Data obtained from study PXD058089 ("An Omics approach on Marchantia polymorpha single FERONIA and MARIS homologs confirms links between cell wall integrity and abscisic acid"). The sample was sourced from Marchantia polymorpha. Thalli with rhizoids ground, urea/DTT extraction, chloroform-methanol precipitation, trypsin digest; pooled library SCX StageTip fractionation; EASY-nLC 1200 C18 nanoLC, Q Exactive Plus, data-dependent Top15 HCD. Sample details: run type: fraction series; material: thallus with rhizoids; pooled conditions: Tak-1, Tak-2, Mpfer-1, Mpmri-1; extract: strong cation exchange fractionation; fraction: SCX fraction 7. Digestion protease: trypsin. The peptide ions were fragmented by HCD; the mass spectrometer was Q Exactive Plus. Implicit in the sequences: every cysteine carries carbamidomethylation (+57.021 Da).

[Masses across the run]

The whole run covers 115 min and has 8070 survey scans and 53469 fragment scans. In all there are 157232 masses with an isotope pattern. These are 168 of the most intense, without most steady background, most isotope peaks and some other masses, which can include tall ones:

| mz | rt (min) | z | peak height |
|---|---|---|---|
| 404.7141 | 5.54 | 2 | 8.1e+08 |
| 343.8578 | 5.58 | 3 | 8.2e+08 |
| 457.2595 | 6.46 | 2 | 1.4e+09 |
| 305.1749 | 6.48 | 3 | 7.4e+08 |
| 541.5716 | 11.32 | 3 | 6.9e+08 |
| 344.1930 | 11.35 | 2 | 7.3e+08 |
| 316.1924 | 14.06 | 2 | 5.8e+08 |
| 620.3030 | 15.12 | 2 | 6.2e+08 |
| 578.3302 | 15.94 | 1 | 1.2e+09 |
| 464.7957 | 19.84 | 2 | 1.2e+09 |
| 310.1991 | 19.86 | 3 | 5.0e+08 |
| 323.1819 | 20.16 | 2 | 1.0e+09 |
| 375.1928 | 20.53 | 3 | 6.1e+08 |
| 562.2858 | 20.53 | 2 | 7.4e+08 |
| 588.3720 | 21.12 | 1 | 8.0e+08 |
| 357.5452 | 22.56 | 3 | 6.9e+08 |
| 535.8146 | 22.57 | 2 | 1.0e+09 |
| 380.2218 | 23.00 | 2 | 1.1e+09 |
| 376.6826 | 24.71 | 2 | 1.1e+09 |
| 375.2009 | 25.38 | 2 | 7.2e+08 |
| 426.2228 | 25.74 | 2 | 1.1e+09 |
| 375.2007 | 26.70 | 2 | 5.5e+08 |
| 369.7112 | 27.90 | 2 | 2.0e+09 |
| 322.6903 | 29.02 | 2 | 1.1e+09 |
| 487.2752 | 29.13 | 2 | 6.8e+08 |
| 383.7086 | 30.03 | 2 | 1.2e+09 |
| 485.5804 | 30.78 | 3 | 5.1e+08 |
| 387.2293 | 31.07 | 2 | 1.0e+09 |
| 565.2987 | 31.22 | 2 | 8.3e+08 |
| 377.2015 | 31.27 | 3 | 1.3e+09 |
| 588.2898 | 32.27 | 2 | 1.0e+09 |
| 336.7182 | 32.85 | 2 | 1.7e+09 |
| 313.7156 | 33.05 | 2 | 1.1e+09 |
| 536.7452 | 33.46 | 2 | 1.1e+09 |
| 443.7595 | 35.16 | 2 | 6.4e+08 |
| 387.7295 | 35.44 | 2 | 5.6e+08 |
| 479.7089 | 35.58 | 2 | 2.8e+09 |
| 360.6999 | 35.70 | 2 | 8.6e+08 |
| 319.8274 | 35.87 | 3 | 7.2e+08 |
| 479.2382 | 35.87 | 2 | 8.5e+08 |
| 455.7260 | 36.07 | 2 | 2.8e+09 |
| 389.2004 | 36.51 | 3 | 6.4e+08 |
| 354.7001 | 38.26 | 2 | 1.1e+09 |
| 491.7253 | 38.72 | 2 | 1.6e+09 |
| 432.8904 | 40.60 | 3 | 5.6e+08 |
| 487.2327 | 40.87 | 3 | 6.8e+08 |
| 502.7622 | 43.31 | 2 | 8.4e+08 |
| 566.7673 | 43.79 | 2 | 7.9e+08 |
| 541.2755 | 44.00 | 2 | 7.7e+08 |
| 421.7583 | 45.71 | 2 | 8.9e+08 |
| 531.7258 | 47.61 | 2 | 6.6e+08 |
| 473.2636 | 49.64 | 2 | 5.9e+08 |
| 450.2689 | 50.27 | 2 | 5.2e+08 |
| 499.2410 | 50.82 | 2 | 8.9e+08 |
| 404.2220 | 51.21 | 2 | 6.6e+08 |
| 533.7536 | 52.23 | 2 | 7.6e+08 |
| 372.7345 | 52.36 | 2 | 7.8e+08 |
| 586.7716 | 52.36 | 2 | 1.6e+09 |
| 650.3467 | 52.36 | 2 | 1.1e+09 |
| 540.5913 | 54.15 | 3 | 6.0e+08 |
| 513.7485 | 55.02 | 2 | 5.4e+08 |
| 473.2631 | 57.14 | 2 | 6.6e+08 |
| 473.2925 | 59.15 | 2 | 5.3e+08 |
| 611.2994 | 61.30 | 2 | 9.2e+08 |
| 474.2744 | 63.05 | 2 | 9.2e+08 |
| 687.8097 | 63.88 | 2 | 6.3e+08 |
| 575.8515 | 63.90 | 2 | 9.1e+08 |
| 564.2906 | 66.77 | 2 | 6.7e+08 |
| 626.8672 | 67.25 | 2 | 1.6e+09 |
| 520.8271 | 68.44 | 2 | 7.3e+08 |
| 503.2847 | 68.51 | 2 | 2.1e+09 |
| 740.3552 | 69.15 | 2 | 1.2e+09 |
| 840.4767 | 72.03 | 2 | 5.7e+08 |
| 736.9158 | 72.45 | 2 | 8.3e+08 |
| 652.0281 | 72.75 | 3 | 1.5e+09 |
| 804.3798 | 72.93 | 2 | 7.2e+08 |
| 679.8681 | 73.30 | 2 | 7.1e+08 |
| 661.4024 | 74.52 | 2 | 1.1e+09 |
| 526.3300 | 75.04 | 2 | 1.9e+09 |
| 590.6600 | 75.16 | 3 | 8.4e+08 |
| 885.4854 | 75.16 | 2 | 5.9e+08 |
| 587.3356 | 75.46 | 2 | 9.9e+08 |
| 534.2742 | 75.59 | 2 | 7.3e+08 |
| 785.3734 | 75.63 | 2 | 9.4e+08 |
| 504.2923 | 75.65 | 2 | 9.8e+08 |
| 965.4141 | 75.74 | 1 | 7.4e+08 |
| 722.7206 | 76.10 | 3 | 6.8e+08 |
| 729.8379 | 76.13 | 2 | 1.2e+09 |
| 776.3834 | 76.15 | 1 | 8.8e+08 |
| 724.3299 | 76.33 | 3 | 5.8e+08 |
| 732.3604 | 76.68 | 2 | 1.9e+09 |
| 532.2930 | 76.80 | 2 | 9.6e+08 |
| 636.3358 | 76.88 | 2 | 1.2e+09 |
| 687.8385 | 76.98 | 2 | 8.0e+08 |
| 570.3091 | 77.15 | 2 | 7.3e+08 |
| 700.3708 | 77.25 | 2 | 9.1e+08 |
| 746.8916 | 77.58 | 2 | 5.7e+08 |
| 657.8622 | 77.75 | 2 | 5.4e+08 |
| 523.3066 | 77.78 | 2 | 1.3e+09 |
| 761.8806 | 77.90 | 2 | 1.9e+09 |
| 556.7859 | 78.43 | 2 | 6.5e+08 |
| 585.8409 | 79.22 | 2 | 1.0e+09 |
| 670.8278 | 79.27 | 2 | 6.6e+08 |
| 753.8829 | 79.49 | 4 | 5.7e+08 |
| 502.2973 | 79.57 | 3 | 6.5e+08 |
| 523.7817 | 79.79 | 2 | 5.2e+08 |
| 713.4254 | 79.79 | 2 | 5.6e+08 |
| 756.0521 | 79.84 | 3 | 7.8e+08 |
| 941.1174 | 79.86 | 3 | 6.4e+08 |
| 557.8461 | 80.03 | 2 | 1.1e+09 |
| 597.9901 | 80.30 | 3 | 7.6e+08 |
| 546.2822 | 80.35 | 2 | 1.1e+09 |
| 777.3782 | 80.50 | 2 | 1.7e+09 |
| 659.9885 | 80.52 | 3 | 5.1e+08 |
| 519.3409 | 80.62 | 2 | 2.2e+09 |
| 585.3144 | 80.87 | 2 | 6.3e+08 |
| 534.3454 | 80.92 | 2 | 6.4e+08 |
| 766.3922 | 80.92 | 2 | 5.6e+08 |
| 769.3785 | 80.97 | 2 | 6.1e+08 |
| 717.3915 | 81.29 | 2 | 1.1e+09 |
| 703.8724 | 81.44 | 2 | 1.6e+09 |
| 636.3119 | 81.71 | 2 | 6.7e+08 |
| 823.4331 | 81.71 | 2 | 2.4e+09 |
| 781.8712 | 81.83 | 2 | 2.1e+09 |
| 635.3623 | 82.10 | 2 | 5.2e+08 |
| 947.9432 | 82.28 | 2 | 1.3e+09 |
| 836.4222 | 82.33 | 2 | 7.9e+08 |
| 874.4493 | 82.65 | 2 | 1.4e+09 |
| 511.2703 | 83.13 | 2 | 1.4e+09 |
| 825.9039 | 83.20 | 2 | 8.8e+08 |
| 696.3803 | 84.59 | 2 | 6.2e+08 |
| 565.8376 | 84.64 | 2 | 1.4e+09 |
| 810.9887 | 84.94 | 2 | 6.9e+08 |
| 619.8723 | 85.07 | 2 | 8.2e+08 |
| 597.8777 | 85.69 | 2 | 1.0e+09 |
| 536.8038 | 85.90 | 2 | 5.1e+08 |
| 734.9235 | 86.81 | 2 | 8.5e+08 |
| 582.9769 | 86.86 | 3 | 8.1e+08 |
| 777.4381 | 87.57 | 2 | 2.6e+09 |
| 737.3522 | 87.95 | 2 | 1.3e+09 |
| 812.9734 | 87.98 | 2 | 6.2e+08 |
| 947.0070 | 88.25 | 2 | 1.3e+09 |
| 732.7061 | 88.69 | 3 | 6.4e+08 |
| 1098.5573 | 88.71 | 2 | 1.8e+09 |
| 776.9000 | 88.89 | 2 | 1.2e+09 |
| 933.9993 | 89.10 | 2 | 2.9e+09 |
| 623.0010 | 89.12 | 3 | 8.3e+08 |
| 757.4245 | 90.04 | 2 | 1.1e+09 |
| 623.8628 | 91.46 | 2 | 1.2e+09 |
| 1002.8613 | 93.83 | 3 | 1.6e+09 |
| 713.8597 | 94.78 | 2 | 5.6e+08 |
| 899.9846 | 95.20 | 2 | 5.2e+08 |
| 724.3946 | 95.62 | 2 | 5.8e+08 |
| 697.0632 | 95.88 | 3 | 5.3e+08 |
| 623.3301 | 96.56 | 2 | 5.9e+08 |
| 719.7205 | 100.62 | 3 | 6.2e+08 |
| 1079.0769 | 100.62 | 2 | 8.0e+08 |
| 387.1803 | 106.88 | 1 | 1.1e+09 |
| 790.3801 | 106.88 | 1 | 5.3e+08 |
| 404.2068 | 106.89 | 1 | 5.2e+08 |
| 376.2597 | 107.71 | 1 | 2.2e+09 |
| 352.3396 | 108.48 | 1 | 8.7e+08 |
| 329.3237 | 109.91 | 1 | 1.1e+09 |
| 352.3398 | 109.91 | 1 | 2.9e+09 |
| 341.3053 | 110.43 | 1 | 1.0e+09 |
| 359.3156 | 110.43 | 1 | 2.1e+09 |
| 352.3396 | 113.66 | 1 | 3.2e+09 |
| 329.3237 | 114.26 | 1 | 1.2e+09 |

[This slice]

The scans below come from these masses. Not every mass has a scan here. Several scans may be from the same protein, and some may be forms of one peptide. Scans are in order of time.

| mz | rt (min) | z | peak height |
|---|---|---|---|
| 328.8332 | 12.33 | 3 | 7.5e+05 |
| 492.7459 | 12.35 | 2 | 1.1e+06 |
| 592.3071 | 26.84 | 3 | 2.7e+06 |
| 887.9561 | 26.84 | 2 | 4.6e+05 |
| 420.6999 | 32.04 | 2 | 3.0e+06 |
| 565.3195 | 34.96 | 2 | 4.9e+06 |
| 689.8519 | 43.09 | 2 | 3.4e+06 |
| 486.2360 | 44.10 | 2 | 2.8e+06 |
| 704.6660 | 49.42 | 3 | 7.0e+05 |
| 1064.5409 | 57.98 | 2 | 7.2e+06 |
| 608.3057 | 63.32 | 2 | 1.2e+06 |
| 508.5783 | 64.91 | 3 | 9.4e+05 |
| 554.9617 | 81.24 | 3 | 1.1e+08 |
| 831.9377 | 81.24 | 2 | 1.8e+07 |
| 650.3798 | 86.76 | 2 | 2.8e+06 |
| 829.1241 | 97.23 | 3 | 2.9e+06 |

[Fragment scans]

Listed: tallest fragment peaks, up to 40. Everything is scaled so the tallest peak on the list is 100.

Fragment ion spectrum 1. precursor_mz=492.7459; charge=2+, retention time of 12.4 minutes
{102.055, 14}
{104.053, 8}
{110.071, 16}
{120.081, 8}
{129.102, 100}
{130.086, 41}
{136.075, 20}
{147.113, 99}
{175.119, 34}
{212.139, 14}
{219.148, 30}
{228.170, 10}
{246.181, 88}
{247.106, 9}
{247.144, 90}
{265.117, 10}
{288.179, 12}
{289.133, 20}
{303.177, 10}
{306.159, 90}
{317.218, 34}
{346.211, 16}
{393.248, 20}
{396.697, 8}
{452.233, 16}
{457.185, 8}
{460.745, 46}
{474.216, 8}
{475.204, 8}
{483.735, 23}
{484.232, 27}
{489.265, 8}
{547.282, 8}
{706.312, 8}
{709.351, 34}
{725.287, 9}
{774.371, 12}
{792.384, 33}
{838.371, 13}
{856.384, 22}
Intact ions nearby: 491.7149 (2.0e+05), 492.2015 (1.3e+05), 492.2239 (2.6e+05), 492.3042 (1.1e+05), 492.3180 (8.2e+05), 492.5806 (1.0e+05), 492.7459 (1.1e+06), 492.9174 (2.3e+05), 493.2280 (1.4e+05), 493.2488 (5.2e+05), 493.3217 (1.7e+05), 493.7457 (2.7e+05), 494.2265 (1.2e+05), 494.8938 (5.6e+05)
What it could be:
1. KM[Oxidation]GYGDGIK (almost certain, 99%)
Protein: GTP-binding protein SAR1A (AXG93_3932s1170, A0A176VJ02)
Fragment ions:
{102.055, 14} unknown
{104.053, 8} M immonium
{110.071, 16} unknown
{120.081, 8} unknown
{129.102, 100} y1-H2O
{130.086, 41} y1-NH3
{136.075, 20} Y immonium
{147.113, 99} y1
{175.119, 34} unknown
{212.139, 14} b2-CH4SO
{219.148, 30} unknown
{228.170, 10} unknown
{246.181, 88} unknown
{247.106, 9} unknown
{247.144, 90} unknown
{265.117, 10} unknown
{288.179, 12} unknown
{289.133, 20} unknown
{303.177, 10} unknown
{306.159, 90} unknown
{317.218, 34} y3
{346.211, 16} unknown
{393.248, 20} unknown
{396.697, 8} unknown
{452.233, 16} unknown
{457.185, 8} unknown
{460.745, 46} parent-CH4SO++
{474.216, 8} unknown
{475.204, 8} unknown
{483.735, 23} parent-H2O++
{484.232, 27} parent-NH3++
{489.265, 8} y5
{547.282, 8} unknown
{706.312, 8} unknown
{709.351, 34} y7
{725.287, 9} b7
{774.371, 12} b8-CH4SO
{792.384, 33} y8-CH4SO
{838.371, 13} b8
{856.384, 22} y8

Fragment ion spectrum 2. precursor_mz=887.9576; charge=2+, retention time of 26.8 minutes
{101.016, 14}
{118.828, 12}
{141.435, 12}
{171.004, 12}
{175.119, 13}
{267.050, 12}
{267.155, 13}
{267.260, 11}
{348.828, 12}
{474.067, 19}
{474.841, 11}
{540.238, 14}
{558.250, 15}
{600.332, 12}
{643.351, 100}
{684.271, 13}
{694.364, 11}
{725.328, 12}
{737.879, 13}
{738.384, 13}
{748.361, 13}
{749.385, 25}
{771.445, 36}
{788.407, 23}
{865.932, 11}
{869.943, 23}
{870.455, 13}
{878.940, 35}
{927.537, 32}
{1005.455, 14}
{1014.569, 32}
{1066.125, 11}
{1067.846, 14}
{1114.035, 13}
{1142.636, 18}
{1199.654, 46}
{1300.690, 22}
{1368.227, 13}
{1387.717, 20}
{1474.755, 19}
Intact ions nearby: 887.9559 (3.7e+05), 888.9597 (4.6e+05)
What it could be:
1. AGATSSTGGASGVKPLNSGR (almost certain, 99%)
Protein: Retinoblastoma-related protein (MARPO_0131s0020, A0A2R6W850)
Fragment ions:
{101.016, 14} unknown
{118.828, 12} unknown
{141.435, 12} unknown
{171.004, 12} unknown
{175.119, 13} y1
{267.050, 12} unknown
{267.155, 13} unknown
{267.260, 11} unknown
{348.828, 12} unknown
{474.067, 19} unknown
{474.841, 11} unknown
{540.238, 14} unknown
{558.250, 15} b7-H2O
{600.332, 12} y13++
{643.351, 100} y6
{684.271, 13} unknown
{694.364, 11} y15++
{725.328, 12} unknown
{737.879, 13} y16++
{738.384, 13} y16++ M+1
{748.361, 13} unknown
{749.385, 25} unknown
{771.445, 36} y7
{788.407, 23} y17++
{865.932, 11} unknown
{869.943, 23} unknown
{870.455, 13} unknown
{878.940, 35} parent-H2O++
{927.537, 32} y9
{1005.455, 14} unknown
{1014.569, 32} y10
{1066.125, 11} unknown
{1067.846, 14} unknown
{1114.035, 13} unknown
{1142.636, 18} y12
{1199.654, 46} y13
{1300.690, 22} y14
{1368.227, 13} unknown
{1387.717, 20} y15
{1474.755, 19} y16

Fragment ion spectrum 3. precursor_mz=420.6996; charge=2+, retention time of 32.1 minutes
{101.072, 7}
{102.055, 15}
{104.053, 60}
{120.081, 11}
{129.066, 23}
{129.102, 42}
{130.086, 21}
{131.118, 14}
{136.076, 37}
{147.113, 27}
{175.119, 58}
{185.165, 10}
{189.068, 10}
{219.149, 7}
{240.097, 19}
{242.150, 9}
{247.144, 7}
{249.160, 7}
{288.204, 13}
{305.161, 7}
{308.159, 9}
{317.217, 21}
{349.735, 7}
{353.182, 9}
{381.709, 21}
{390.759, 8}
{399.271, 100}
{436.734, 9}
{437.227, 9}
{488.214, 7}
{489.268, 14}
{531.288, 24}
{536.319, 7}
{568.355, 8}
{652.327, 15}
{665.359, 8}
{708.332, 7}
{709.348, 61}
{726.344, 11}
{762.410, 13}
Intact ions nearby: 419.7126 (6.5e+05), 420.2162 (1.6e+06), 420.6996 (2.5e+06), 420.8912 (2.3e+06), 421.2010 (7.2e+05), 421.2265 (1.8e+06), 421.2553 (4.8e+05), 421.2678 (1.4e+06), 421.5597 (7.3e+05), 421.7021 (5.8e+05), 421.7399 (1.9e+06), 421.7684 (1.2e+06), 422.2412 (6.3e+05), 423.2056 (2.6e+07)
Compared with scan 1, this peptide measures about 144.09 Da lighter. Shared peaks include that scan's y1, y3, y5 and y7.
What it could be:
1. MGYGDGIK (almost certain, 99%)
Protein: GTP-binding protein SAR1A (AXG93_3932s1170, A0A176VJ02)
Fragment ions:
{101.072, 7} unknown
{102.055, 15} unknown
{104.053, 60} M immonium
{120.081, 11} unknown
{129.066, 23} unknown
{129.102, 42} y1-H2O
{130.086, 21} y1-NH3
{131.118, 14} unknown
{136.076, 37} Y immonium
{147.113, 27} y1
{175.119, 58} unknown
{185.165, 10} unknown
{189.068, 10} b2
{219.149, 7} unknown
{240.097, 19} unknown
{242.150, 9} unknown
{247.144, 7} unknown
{249.160, 7} unknown
{288.204, 13} unknown
{305.161, 7} unknown
{308.159, 9} unknown
{317.217, 21} y3
{349.735, 7} unknown
{353.182, 9} unknown
{381.709, 21} unknown
{390.759, 8} unknown
{399.271, 100} unknown
{436.734, 9} unknown
{437.227, 9} unknown
{488.214, 7} unknown
{489.268, 14} y5
{531.288, 24} unknown
{536.319, 7} unknown
{568.355, 8} unknown
{652.327, 15} y6
{665.359, 8} unknown
{708.332, 7} unknown
{709.348, 61} y7
{726.344, 11} unknown
{762.410, 13} unknown

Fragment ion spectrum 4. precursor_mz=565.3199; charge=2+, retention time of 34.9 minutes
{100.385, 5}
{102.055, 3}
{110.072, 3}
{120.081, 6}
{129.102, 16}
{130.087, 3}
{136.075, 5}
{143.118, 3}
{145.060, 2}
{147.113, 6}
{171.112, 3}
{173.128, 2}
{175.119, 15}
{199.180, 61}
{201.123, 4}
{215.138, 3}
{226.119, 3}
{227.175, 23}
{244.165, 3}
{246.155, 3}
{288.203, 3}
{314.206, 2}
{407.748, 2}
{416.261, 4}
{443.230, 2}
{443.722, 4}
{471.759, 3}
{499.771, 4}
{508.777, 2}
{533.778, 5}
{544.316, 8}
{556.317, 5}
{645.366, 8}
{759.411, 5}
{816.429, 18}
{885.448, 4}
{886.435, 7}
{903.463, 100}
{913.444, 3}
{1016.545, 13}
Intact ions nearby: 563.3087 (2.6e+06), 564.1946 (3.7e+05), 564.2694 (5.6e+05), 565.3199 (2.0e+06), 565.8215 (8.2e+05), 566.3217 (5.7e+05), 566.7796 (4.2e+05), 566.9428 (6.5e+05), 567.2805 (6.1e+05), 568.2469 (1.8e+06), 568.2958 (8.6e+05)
What it could be:
1. ILSGNTQQLR (almost certain, 99%)
Protein: Retinoblastoma-related protein (MARPO_0131s0020, A0A2R6W850)
Fragment ions:
{100.385, 5} unknown
{102.055, 3} unknown
{110.072, 3} unknown
{120.081, 6} unknown
{129.102, 16} unknown
{130.087, 3} unknown
{136.075, 5} unknown
{143.118, 3} unknown
{145.060, 2} internal-SG
{147.113, 6} unknown
{171.112, 3} unknown
{173.128, 2} internal-LS-CO
{175.119, 15} y1
{199.180, 61} a2
{201.123, 4} internal-LS
{215.138, 3} unknown
{226.119, 3} unknown
{227.175, 23} b2
{244.165, 3} unknown
{246.155, 3} unknown
{288.203, 3} y2
{314.206, 2} b3
{407.748, 2} unknown
{416.261, 4} y3
{443.230, 2} y8-H2O++
{443.722, 4} y8-NH3++
{471.759, 3} unknown
{499.771, 4} y9-H2O++
{508.777, 2} y9++
{533.778, 5} unknown
{544.316, 8} y4
{556.317, 5} parent-H2O++
{645.366, 8} y5
{759.411, 5} y6
{816.429, 18} y7
{885.448, 4} y8-H2O
{886.435, 7} y8-NH3
{903.463, 100} y8
{913.444, 3} unknown
{1016.545, 13} y9

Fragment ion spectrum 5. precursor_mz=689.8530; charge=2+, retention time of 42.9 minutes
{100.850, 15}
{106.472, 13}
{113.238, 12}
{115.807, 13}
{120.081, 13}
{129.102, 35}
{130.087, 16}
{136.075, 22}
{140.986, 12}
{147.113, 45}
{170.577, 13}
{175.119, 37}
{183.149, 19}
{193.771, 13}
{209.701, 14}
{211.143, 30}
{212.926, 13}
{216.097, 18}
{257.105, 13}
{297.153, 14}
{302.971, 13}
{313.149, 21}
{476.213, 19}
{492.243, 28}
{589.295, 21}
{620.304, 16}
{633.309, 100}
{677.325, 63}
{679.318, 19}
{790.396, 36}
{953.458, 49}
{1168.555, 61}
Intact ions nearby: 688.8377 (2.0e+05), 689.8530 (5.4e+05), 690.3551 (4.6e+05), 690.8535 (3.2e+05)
What it could be:
1. LPSQYLGQGSNSK (almost certain, 99%)
Protein: Transmembrane adaptor Erv26 (AXG93_115s1450, A0A176W7T0)
Fragment ions:
{100.850, 15} unknown
{106.472, 13} unknown
{113.238, 12} unknown
{115.807, 13} unknown
{120.081, 13} unknown
{129.102, 35} y1-H2O
{130.087, 16} y1-NH3
{136.075, 22} Y immonium
{140.986, 12} unknown
{147.113, 45} y1
{170.577, 13} unknown
{175.119, 37} unknown
{183.149, 19} a2
{193.771, 13} unknown
{209.701, 14} unknown
{211.143, 30} b2
{212.926, 13} unknown
{216.097, 18} internal-SQ
{257.105, 13} unknown
{297.153, 14} unknown
{302.971, 13} unknown
{313.149, 21} internal-PSQ
{476.213, 19} internal-PSQY
{492.243, 28} y5
{589.295, 21} b5
{620.304, 16} y6
{633.309, 100} y12++
{677.325, 63} y7
{679.318, 19} unknown
{790.396, 36} y8
{953.458, 49} y9
{1168.555, 61} y11

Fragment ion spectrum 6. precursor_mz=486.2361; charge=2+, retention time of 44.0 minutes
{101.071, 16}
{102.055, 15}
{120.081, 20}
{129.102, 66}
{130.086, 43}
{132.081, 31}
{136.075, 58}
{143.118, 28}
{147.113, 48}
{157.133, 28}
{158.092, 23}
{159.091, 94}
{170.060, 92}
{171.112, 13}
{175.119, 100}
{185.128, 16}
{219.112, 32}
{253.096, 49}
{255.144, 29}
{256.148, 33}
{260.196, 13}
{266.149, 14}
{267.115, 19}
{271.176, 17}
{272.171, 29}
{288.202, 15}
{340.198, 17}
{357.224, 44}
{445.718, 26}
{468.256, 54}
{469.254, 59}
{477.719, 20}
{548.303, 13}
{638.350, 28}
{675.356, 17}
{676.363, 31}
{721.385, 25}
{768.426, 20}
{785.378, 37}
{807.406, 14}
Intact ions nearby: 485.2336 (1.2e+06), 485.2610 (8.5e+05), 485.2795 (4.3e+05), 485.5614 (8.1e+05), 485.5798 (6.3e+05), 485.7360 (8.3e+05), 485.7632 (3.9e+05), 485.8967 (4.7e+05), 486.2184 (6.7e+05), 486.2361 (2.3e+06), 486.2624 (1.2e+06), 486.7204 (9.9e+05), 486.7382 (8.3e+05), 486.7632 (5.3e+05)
What it could be:
1. WM[Oxidation]SQYIK (almost certain, 99%)
Protein: GTP-binding protein SAR1A (AXG93_3932s1170, A0A176VJ02)
Fragment ions:
{101.071, 16} Q immonium
{102.055, 15} unknown
{120.081, 20} unknown
{129.102, 66} y1-H2O
{130.086, 43} y1-NH3
{132.081, 31} unknown
{136.075, 58} Y immonium
{143.118, 28} unknown
{147.113, 48} y1
{157.133, 28} unknown
{158.092, 23} unknown
{159.091, 94} W immonium
{170.060, 92} unknown
{171.112, 13} unknown
{175.119, 100} unknown
{185.128, 16} unknown
{219.112, 32} unknown
{253.096, 49} unknown
{255.144, 29} unknown
{256.148, 33} unknown
{260.196, 13} y2
{266.149, 14} unknown
{267.115, 19} unknown
{271.176, 17} unknown
{272.171, 29} unknown
{288.202, 15} unknown
{340.198, 17} unknown
{357.224, 44} unknown
{445.718, 26} unknown
{468.256, 54} unknown
{469.254, 59} unknown
{477.719, 20} parent-NH3++
{548.303, 13} unknown
{638.350, 28} y5
{675.356, 17} unknown
{676.363, 31} unknown
{721.385, 25} y6-CH4SO
{768.426, 20} unknown
{785.378, 37} y6
{807.406, 14} unknown

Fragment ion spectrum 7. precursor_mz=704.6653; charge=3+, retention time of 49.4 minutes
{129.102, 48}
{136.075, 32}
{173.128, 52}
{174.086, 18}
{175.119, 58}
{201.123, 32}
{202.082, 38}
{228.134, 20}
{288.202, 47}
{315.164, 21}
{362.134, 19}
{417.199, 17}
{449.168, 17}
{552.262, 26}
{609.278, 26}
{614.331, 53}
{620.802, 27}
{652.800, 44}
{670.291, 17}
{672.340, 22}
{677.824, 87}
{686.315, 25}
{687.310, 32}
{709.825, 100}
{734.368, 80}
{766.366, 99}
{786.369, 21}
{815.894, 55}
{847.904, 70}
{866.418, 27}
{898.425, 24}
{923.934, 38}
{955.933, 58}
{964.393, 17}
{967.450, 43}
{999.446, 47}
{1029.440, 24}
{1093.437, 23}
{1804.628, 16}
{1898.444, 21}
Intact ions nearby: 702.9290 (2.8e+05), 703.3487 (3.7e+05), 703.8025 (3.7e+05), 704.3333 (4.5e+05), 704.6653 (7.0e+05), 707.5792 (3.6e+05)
What it could be:
1. LSDTYINSGGM[Oxidation]VAGDGERPR with an M+1 precursor (almost certain, 98%)
Protein: F-box domain-containing protein (AXG93_3846s1140, A0A176VM09)
Fragment ions:
{129.102, 48} unknown
{136.075, 32} Y immonium
{173.128, 52} a2
{174.086, 18} internal-NS-CO
{175.119, 58} y1
{201.123, 32} b2
{202.082, 38} internal-NS
{228.134, 20} internal-IN
{288.202, 47} unknown
{315.164, 21} internal-INS
{362.134, 19} unknown
{417.199, 17} b4
{449.168, 17} unknown
{552.262, 26} y10++
{609.278, 26} y12++
{614.331, 53} y5
{620.802, 27} y13-CH4SO++
{652.800, 44} y13++
{670.291, 17} unknown
{672.340, 22} unknown
{677.824, 87} y14-CH4SO++
{686.315, 25} unknown
{687.310, 32} unknown
{709.825, 100} y14++
{734.368, 80} y15-CH4SO++
{766.366, 99} y15++
{786.369, 21} unknown
{815.894, 55} y16-CH4SO++
{847.904, 70} y16++
{866.418, 27} y17-CH4SO++
{898.425, 24} y17++
{923.934, 38} y18-CH4SO++
{955.933, 58} y18++
{964.393, 17} unknown
{967.450, 43} y19-CH4SO++
{999.446, 47} y19++
{1029.440, 24} unknown
{1093.437, 23} unknown
{1804.628, 16} unknown
{1898.444, 21} unknown

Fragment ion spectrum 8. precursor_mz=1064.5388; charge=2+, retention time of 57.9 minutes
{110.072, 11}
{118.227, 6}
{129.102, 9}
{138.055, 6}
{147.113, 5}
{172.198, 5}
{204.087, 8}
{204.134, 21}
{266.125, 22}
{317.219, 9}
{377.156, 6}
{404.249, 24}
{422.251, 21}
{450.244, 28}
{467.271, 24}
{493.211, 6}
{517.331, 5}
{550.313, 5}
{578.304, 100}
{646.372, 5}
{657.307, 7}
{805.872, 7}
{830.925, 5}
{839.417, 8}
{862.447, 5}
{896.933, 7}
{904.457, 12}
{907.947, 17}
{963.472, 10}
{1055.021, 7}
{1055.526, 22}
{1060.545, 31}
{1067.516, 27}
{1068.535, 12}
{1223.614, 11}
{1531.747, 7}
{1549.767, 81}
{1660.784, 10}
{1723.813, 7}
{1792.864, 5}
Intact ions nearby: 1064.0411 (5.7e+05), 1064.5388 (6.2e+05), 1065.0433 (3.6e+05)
What it could be:
1. LAQHQPTQYPTSEELSIGK with an M+1 precursor (almost certain, 99%)
Protein: GTP-binding protein SAR1A (AXG93_3932s1170, A0A176VJ02)
Fragment ions:
{110.072, 11} H immonium
{118.227, 6} unknown
{129.102, 9} y1-H2O
{138.055, 6} unknown
{147.113, 5} y1
{172.198, 5} unknown
{204.087, 8} unknown
{204.134, 21} y2
{266.125, 22} internal-QH
{317.219, 9} y3
{377.156, 6} unknown
{404.249, 24} y4
{422.251, 21} a4
{450.244, 28} b4
{467.271, 24} unknown
{493.211, 6} unknown
{517.331, 5} y5
{550.313, 5} unknown
{578.304, 100} b5
{646.372, 5} y6
{657.307, 7} internal-PTSEEL
{805.872, 7} b14++
{830.925, 5} unknown
{839.417, 8} y15++
{862.447, 5} y8
{896.933, 7} b16-H2O++
{904.457, 12} b8
{907.947, 17} y16++
{963.472, 10} y17-NH3++
{1055.021, 7} parent-H2O++
{1055.526, 22} parent-NH3++
{1060.545, 31} y10
{1067.516, 27} b9
{1068.535, 12} unknown
{1223.614, 11} y11
{1531.747, 7} y14-H2O
{1549.767, 81} y14
{1660.784, 10} y15-NH3
{1723.813, 7} b15
{1792.864, 5} b16-H2O

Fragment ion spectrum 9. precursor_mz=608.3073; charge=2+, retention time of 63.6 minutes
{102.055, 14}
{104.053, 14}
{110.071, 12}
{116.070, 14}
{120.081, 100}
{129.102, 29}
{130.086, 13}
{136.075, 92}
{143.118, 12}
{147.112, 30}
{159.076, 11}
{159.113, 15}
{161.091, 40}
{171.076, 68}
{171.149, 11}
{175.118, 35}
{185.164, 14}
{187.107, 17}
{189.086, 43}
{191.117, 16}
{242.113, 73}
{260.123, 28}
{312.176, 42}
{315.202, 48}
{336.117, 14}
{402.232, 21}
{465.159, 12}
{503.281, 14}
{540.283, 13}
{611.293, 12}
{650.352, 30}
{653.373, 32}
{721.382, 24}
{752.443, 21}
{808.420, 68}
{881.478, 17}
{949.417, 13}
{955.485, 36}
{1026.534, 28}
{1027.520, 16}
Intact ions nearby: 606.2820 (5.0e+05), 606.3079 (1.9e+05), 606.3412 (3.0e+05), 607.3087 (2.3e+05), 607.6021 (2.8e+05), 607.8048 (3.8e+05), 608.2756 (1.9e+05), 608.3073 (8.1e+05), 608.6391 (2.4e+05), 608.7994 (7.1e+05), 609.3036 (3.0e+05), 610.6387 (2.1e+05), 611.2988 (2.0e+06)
What it could be:
1. TSAFSAFTSPAK with an M+1 precursor (almost certain, 99%)
Protein: Retinoblastoma-related protein (MARPO_0131s0020, A0A2R6W850)
Fragment ions:
{102.055, 14} unknown
{104.053, 14} unknown
{110.071, 12} unknown
{116.070, 14} unknown
{120.081, 100} F immonium
{129.102, 29} y1-H2O
{130.086, 13} y1-NH3
{136.075, 92} unknown
{143.118, 12} unknown
{147.112, 30} y1
{159.076, 11} internal-SA
{159.113, 15} unknown
{161.091, 40} a2
{171.076, 68} b2-H2O
{171.149, 11} unknown
{175.118, 35} unknown
{185.164, 14} unknown
{187.107, 17} unknown
{189.086, 43} b2
{191.117, 16} unknown
{242.113, 73} b3-H2O
{260.123, 28} b3
{312.176, 42} unknown
{315.202, 48} y3
{336.117, 14} unknown
{402.232, 21} y4
{465.159, 12} unknown
{503.281, 14} y5
{540.283, 13} unknown
{611.293, 12} unknown
{650.352, 30} y6
{653.373, 32} unknown
{721.382, 24} y7
{752.443, 21} unknown
{808.420, 68} y8
{881.478, 17} unknown
{949.417, 13} unknown
{955.485, 36} y9
{1026.534, 28} unknown
{1027.520, 16} unknown

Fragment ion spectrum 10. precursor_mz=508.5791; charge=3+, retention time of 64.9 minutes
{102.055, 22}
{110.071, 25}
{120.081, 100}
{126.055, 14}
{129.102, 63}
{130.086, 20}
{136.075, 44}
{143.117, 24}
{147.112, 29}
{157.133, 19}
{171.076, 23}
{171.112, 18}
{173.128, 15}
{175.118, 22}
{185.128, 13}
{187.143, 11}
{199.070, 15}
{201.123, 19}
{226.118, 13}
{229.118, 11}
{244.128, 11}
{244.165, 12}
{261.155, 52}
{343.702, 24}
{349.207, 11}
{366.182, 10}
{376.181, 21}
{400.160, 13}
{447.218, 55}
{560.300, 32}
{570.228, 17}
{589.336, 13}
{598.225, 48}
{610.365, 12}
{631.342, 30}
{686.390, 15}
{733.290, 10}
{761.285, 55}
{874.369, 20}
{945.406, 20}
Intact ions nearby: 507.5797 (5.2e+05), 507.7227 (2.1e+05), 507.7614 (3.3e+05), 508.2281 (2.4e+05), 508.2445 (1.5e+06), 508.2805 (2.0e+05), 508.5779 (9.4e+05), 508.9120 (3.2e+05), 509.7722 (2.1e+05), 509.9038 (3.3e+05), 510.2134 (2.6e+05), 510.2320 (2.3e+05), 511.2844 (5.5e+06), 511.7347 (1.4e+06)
What it could be:
1. ESDFHYIALADNK with an M+1 precursor (almost certain, 99%)
Protein: rhamnogalacturonan endolyase (AXG93_3042s1010, A0A176VSR0)
Fragment ions:
{102.055, 22} a1
{110.071, 25} H immonium
{120.081, 100} F immonium
{126.055, 14} unknown
{129.102, 63} y1-H2O
{130.086, 20} y1-NH3
{136.075, 44} Y immonium
{143.117, 24} unknown
{147.112, 29} y1
{157.133, 19} internal-IA-CO
{171.076, 23} unknown
{171.112, 18} unknown
{173.128, 15} unknown
{175.118, 22} unknown
{185.128, 13} internal-IA
{187.143, 11} unknown
{199.070, 15} b2-H2O
{201.123, 19} unknown
{226.118, 13} unknown
{229.118, 11} unknown
{244.128, 11} y2-NH3
{244.165, 12} unknown
{261.155, 52} y2
{343.702, 24} unknown
{349.207, 11} unknown
{366.182, 10} unknown
{376.181, 21} y3
{400.160, 13} internal-DFH
{447.218, 55} y4
{560.300, 32} y5
{570.228, 17} unknown
{589.336, 13} unknown
{598.225, 48} b5-H2O
{610.365, 12} unknown
{631.342, 30} y6
{686.390, 15} unknown
{733.290, 10} unknown
{761.285, 55} b6-H2O
{874.369, 20} b7-H2O
{945.406, 20} b8-H2O

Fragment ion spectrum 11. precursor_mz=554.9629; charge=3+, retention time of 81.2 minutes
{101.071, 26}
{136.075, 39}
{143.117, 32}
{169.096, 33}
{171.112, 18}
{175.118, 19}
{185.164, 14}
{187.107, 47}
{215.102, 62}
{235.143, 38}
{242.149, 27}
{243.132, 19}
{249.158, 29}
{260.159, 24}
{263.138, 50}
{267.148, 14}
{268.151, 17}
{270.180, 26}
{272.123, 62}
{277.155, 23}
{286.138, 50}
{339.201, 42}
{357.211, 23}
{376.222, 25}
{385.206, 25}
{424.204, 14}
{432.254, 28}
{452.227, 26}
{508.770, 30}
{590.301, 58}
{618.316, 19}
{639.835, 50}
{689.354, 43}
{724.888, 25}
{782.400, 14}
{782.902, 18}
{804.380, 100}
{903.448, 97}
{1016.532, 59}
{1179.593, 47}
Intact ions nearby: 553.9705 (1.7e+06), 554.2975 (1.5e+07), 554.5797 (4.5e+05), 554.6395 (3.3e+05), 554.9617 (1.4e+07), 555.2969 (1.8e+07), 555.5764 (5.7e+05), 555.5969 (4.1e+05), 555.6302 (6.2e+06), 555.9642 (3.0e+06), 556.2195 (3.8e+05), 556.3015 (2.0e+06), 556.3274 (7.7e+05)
What it could be:
1. VDGIVYLVDAADKER (almost certain, 99%)
Protein: GTP-binding protein SAR1A (AXG93_3932s1170, A0A176VJ02)
Fragment ions:
{101.071, 26} unknown
{136.075, 39} Y immonium
{143.117, 32} internal-GI-CO
{169.096, 33} unknown
{171.112, 18} internal-GI
{175.118, 19} y1
{185.164, 14} unknown
{187.107, 47} a2
{215.102, 62} b2
{235.143, 38} internal-VY-CO
{242.149, 27} unknown
{243.132, 19} unknown
{249.158, 29} internal-YL-CO
{260.159, 24} unknown
{263.138, 50} internal-VY
{267.148, 14} unknown
{268.151, 17} unknown
{270.180, 26} internal-GIV
{272.123, 62} b3
{277.155, 23} internal-YL
{286.138, 50} internal-DGI
{339.201, 42} unknown
{357.211, 23} a4
{376.222, 25} internal-IVY
{385.206, 25} b4
{424.204, 14} unknown
{432.254, 28} y3
{452.227, 26} y8++
{508.770, 30} y9++
{590.301, 58} y10++
{618.316, 19} y5
{639.835, 50} y11++
{689.354, 43} y6
{724.888, 25} y13++
{782.400, 14} y14++
{782.902, 18} y14++ M+1
{804.380, 100} y7
{903.448, 97} y8
{1016.532, 59} y9
{1179.593, 47} y10

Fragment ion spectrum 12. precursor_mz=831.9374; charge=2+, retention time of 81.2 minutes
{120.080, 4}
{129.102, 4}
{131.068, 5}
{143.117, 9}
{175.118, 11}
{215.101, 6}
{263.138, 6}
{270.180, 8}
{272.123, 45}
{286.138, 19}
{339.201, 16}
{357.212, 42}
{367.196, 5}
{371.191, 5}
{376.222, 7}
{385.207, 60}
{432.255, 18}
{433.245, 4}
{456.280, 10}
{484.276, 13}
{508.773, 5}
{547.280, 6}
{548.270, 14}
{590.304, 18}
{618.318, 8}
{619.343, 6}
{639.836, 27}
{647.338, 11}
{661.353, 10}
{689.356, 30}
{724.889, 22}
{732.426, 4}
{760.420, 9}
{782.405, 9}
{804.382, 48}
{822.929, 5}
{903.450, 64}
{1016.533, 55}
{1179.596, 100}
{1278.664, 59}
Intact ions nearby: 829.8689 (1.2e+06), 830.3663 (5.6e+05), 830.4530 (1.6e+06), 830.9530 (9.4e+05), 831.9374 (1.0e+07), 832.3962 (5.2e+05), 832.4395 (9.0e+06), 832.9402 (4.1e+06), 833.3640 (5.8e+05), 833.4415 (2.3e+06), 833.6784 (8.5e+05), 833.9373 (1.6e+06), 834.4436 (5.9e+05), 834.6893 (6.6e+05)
Same neutral mass as scan 11, in a different charge state and at about the same time. Shared peaks include scan 11's y8, y9, y9++, y10, y10++, y11++, y13++ and y14++.
What it could be:
1. VDGIVYLVDAADKER (almost certain, 99%)
Protein: GTP-binding protein SAR1A (AXG93_3932s1170, A0A176VJ02)
Fragment ions:
{120.080, 4} unknown
{129.102, 4} unknown
{131.068, 5} unknown
{143.117, 9} unknown
{175.118, 11} y1
{215.101, 6} b2
{263.138, 6} internal-VY
{270.180, 8} internal-GIV
{272.123, 45} b3
{286.138, 19} internal-DGI
{339.201, 16} unknown
{357.212, 42} a4
{367.196, 5} b4-H2O
{371.191, 5} unknown
{376.222, 7} internal-IVY
{385.207, 60} b4
{432.255, 18} y3
{433.245, 4} internal-GIVY
{456.280, 10} a5
{484.276, 13} b5
{508.773, 5} y9++
{547.280, 6} y4
{548.270, 14} unknown
{590.304, 18} y10++
{618.318, 8} y5
{619.343, 6} a6
{639.836, 27} y11++
{647.338, 11} b6
{661.353, 10} unknown
{689.356, 30} y6
{724.889, 22} y13++
{732.426, 4} a7
{760.420, 9} b7
{782.405, 9} y14++
{804.382, 48} y7
{822.929, 5} parent-H2O++
{903.450, 64} y8
{1016.533, 55} y9
{1179.596, 100} y10
{1278.664, 59} y11

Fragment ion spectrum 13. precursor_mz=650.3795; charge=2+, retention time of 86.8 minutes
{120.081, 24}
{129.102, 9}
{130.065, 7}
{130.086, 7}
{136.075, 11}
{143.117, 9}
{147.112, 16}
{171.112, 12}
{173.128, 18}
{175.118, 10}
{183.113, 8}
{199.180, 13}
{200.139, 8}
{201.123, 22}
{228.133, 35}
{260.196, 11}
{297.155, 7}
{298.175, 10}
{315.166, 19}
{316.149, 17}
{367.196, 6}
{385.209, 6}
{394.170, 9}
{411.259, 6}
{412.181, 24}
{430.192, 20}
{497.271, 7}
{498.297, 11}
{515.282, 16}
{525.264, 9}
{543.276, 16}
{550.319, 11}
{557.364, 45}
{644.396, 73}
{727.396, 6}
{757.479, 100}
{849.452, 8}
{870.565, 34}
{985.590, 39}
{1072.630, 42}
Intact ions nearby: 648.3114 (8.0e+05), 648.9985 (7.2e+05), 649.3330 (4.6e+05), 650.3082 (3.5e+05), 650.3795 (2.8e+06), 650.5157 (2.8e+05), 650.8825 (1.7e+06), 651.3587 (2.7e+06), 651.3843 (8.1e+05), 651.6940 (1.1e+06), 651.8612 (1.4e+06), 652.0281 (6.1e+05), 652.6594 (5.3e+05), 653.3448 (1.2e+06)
What it could be:
1. GGLSDIISPSLLK (almost certain, 99%)
Protein: Uncharacterized protein (AXG93_1200s1390, A0A176WJF6)
Fragment ions:
{120.081, 24} unknown
{129.102, 9} y1-H2O
{130.065, 7} unknown
{130.086, 7} y1-NH3
{136.075, 11} unknown
{143.117, 9} internal-GL-CO
{147.112, 16} y1
{171.112, 12} internal-GL
{173.128, 18} internal-LS-CO
{175.118, 10} unknown
{183.113, 8} internal-LS-H2O
{199.180, 13} unknown
{200.139, 8} a3
{201.123, 22} internal-LS
{228.133, 35} b3
{260.196, 11} y2
{297.155, 7} b4-H2O
{298.175, 10} internal-ISP
{315.166, 19} b4
{316.149, 17} internal-LSD
{367.196, 6} unknown
{385.209, 6} internal-ISPS
{394.170, 9} unknown
{411.259, 6} internal-IISP
{412.181, 24} b5-H2O
{430.192, 20} b5
{497.271, 7} unknown
{498.297, 11} unknown
{515.282, 16} a6
{525.264, 9} b6-H2O
{543.276, 16} b6
{550.319, 11} unknown
{557.364, 45} y5
{644.396, 73} y6
{727.396, 6} unknown
{757.479, 100} y7
{849.452, 8} unknown
{870.565, 34} y8
{985.590, 39} y9
{1072.630, 42} y10

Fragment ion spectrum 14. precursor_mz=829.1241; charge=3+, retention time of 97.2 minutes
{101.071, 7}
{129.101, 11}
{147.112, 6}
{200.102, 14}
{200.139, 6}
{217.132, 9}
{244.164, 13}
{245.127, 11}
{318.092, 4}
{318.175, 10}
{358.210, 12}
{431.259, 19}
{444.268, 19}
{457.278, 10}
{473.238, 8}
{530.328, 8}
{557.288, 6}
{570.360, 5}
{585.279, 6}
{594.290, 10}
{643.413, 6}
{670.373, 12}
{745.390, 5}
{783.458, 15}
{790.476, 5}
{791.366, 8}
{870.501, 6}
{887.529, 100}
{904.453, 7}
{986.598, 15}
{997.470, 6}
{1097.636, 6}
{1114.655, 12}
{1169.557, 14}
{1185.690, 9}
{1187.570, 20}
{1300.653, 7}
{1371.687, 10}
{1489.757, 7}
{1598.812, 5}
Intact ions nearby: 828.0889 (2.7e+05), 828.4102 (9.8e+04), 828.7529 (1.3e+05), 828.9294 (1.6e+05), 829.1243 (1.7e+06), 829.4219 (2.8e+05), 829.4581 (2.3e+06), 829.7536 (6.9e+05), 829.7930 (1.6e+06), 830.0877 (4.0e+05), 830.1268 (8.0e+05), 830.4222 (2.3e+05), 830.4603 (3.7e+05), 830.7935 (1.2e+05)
What it could be:
1. KELDALLSDDSLAQVPFLVLGNK (almost certain, 99%)
Protein: GTP-binding protein SAR1A (AXG93_3932s1170, A0A176VJ02)
Fragment ions:
{101.071, 7} Q immonium
{129.101, 11} y1-H2O
{147.112, 6} y1
{200.102, 14} internal-AQ
{200.139, 6} unknown
{217.132, 9} internal-PF-CO
{244.164, 13} unknown
{245.127, 11} internal-PF
{318.092, 4} internal-SDD
{318.175, 10} y3
{358.210, 12} internal-PFL
{431.259, 19} y4
{444.268, 19} y8++
{457.278, 10} internal-VPFL
{473.238, 8} unknown
{530.328, 8} y5
{557.288, 6} b5
{570.360, 5} internal-PFLVL
{585.279, 6} b11-H2O++
{594.290, 10} b11++
{643.413, 6} y6
{670.373, 12} b6
{745.390, 5} unknown
{783.458, 15} b7
{790.476, 5} y7
{791.366, 8} unknown
{870.501, 6} unknown
{887.529, 100} y8
{904.453, 7} unknown
{986.598, 15} y9
{997.470, 6} unknown
{1097.636, 6} y10-NH3
{1114.655, 12} y10
{1169.557, 14} b11-H2O
{1185.690, 9} y11
{1187.570, 20} b11
{1300.653, 7} b12
{1371.687, 10} b13
{1489.757, 7} unknown
{1598.812, 5} b15

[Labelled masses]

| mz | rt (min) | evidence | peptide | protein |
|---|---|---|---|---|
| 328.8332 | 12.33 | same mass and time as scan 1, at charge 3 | KM[Oxidation]GYGDGIK | GTP-binding protein SAR1A (A0A176VJ02) |
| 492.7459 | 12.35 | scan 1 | KM[Oxidation]GYGDGIK | GTP-binding protein SAR1A (A0A176VJ02) |
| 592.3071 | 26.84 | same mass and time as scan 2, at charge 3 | AGATSSTGGASGVKPLNSGR | Retinoblastoma-related protein (A0A2R6W850) |
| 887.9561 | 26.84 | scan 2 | AGATSSTGGASGVKPLNSGR | Retinoblastoma-related protein (A0A2R6W850) |
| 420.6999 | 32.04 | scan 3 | MGYGDGIK | GTP-binding protein SAR1A (A0A176VJ02) |
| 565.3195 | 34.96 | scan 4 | ILSGNTQQLR | Retinoblastoma-related protein (A0A2R6W850) |
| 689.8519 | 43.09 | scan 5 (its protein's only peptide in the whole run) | LPSQYLGQGSNSK | Transmembrane adaptor Erv26 (A0A176W7T0) (rests on one peptide) |
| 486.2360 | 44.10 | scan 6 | WM[Oxidation]SQYIK | GTP-binding protein SAR1A (A0A176VJ02) |
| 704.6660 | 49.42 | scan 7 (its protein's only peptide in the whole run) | LSDTYINSGGM[Oxidation]VAGDGERPR with an M+1 precursor | F-box domain-containing protein (A0A176VM09) (rests on one peptide) |
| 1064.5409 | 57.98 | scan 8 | LAQHQPTQYPTSEELSIGK with an M+1 precursor | GTP-binding protein SAR1A (A0A176VJ02) |
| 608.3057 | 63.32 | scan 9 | TSAFSAFTSPAK with an M+1 precursor | Retinoblastoma-related protein (A0A2R6W850) |
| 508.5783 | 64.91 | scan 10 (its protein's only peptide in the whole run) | ESDFHYIALADNK with an M+1 precursor | rhamnogalacturonan endolyase (A0A176VSR0) (rests on one peptide) |
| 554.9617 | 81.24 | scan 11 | VDGIVYLVDAADKER | GTP-binding protein SAR1A (A0A176VJ02) |
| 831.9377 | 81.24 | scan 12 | VDGIVYLVDAADKER | GTP-binding protein SAR1A (A0A176VJ02) |
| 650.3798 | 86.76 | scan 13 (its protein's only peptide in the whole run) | GGLSDIISPSLLK | Uncharacterized protein (A0A176WJF6) (rests on one peptide) |
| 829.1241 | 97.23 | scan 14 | KELDALLSDDSLAQVPFLVLGNK | GTP-binding protein SAR1A (A0A176VJ02) |

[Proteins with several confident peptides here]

- Scans 1, 3, 6, 8, 11, 12 and 14: 6 peptides of GTP-binding protein SAR1A (AXG93_3932s1170, A0A176VJ02). These scans cover residues 370-388, 432-446, 452-474 and 522-537 of its 537 residues.
- Scans 2, 4 and 9: 3 peptides of Retinoblastoma-related protein (MARPO_0131s0020, A0A2R6W850). These scans cover residues 39-58, 714-723 and 772-783 of its 1107 residues.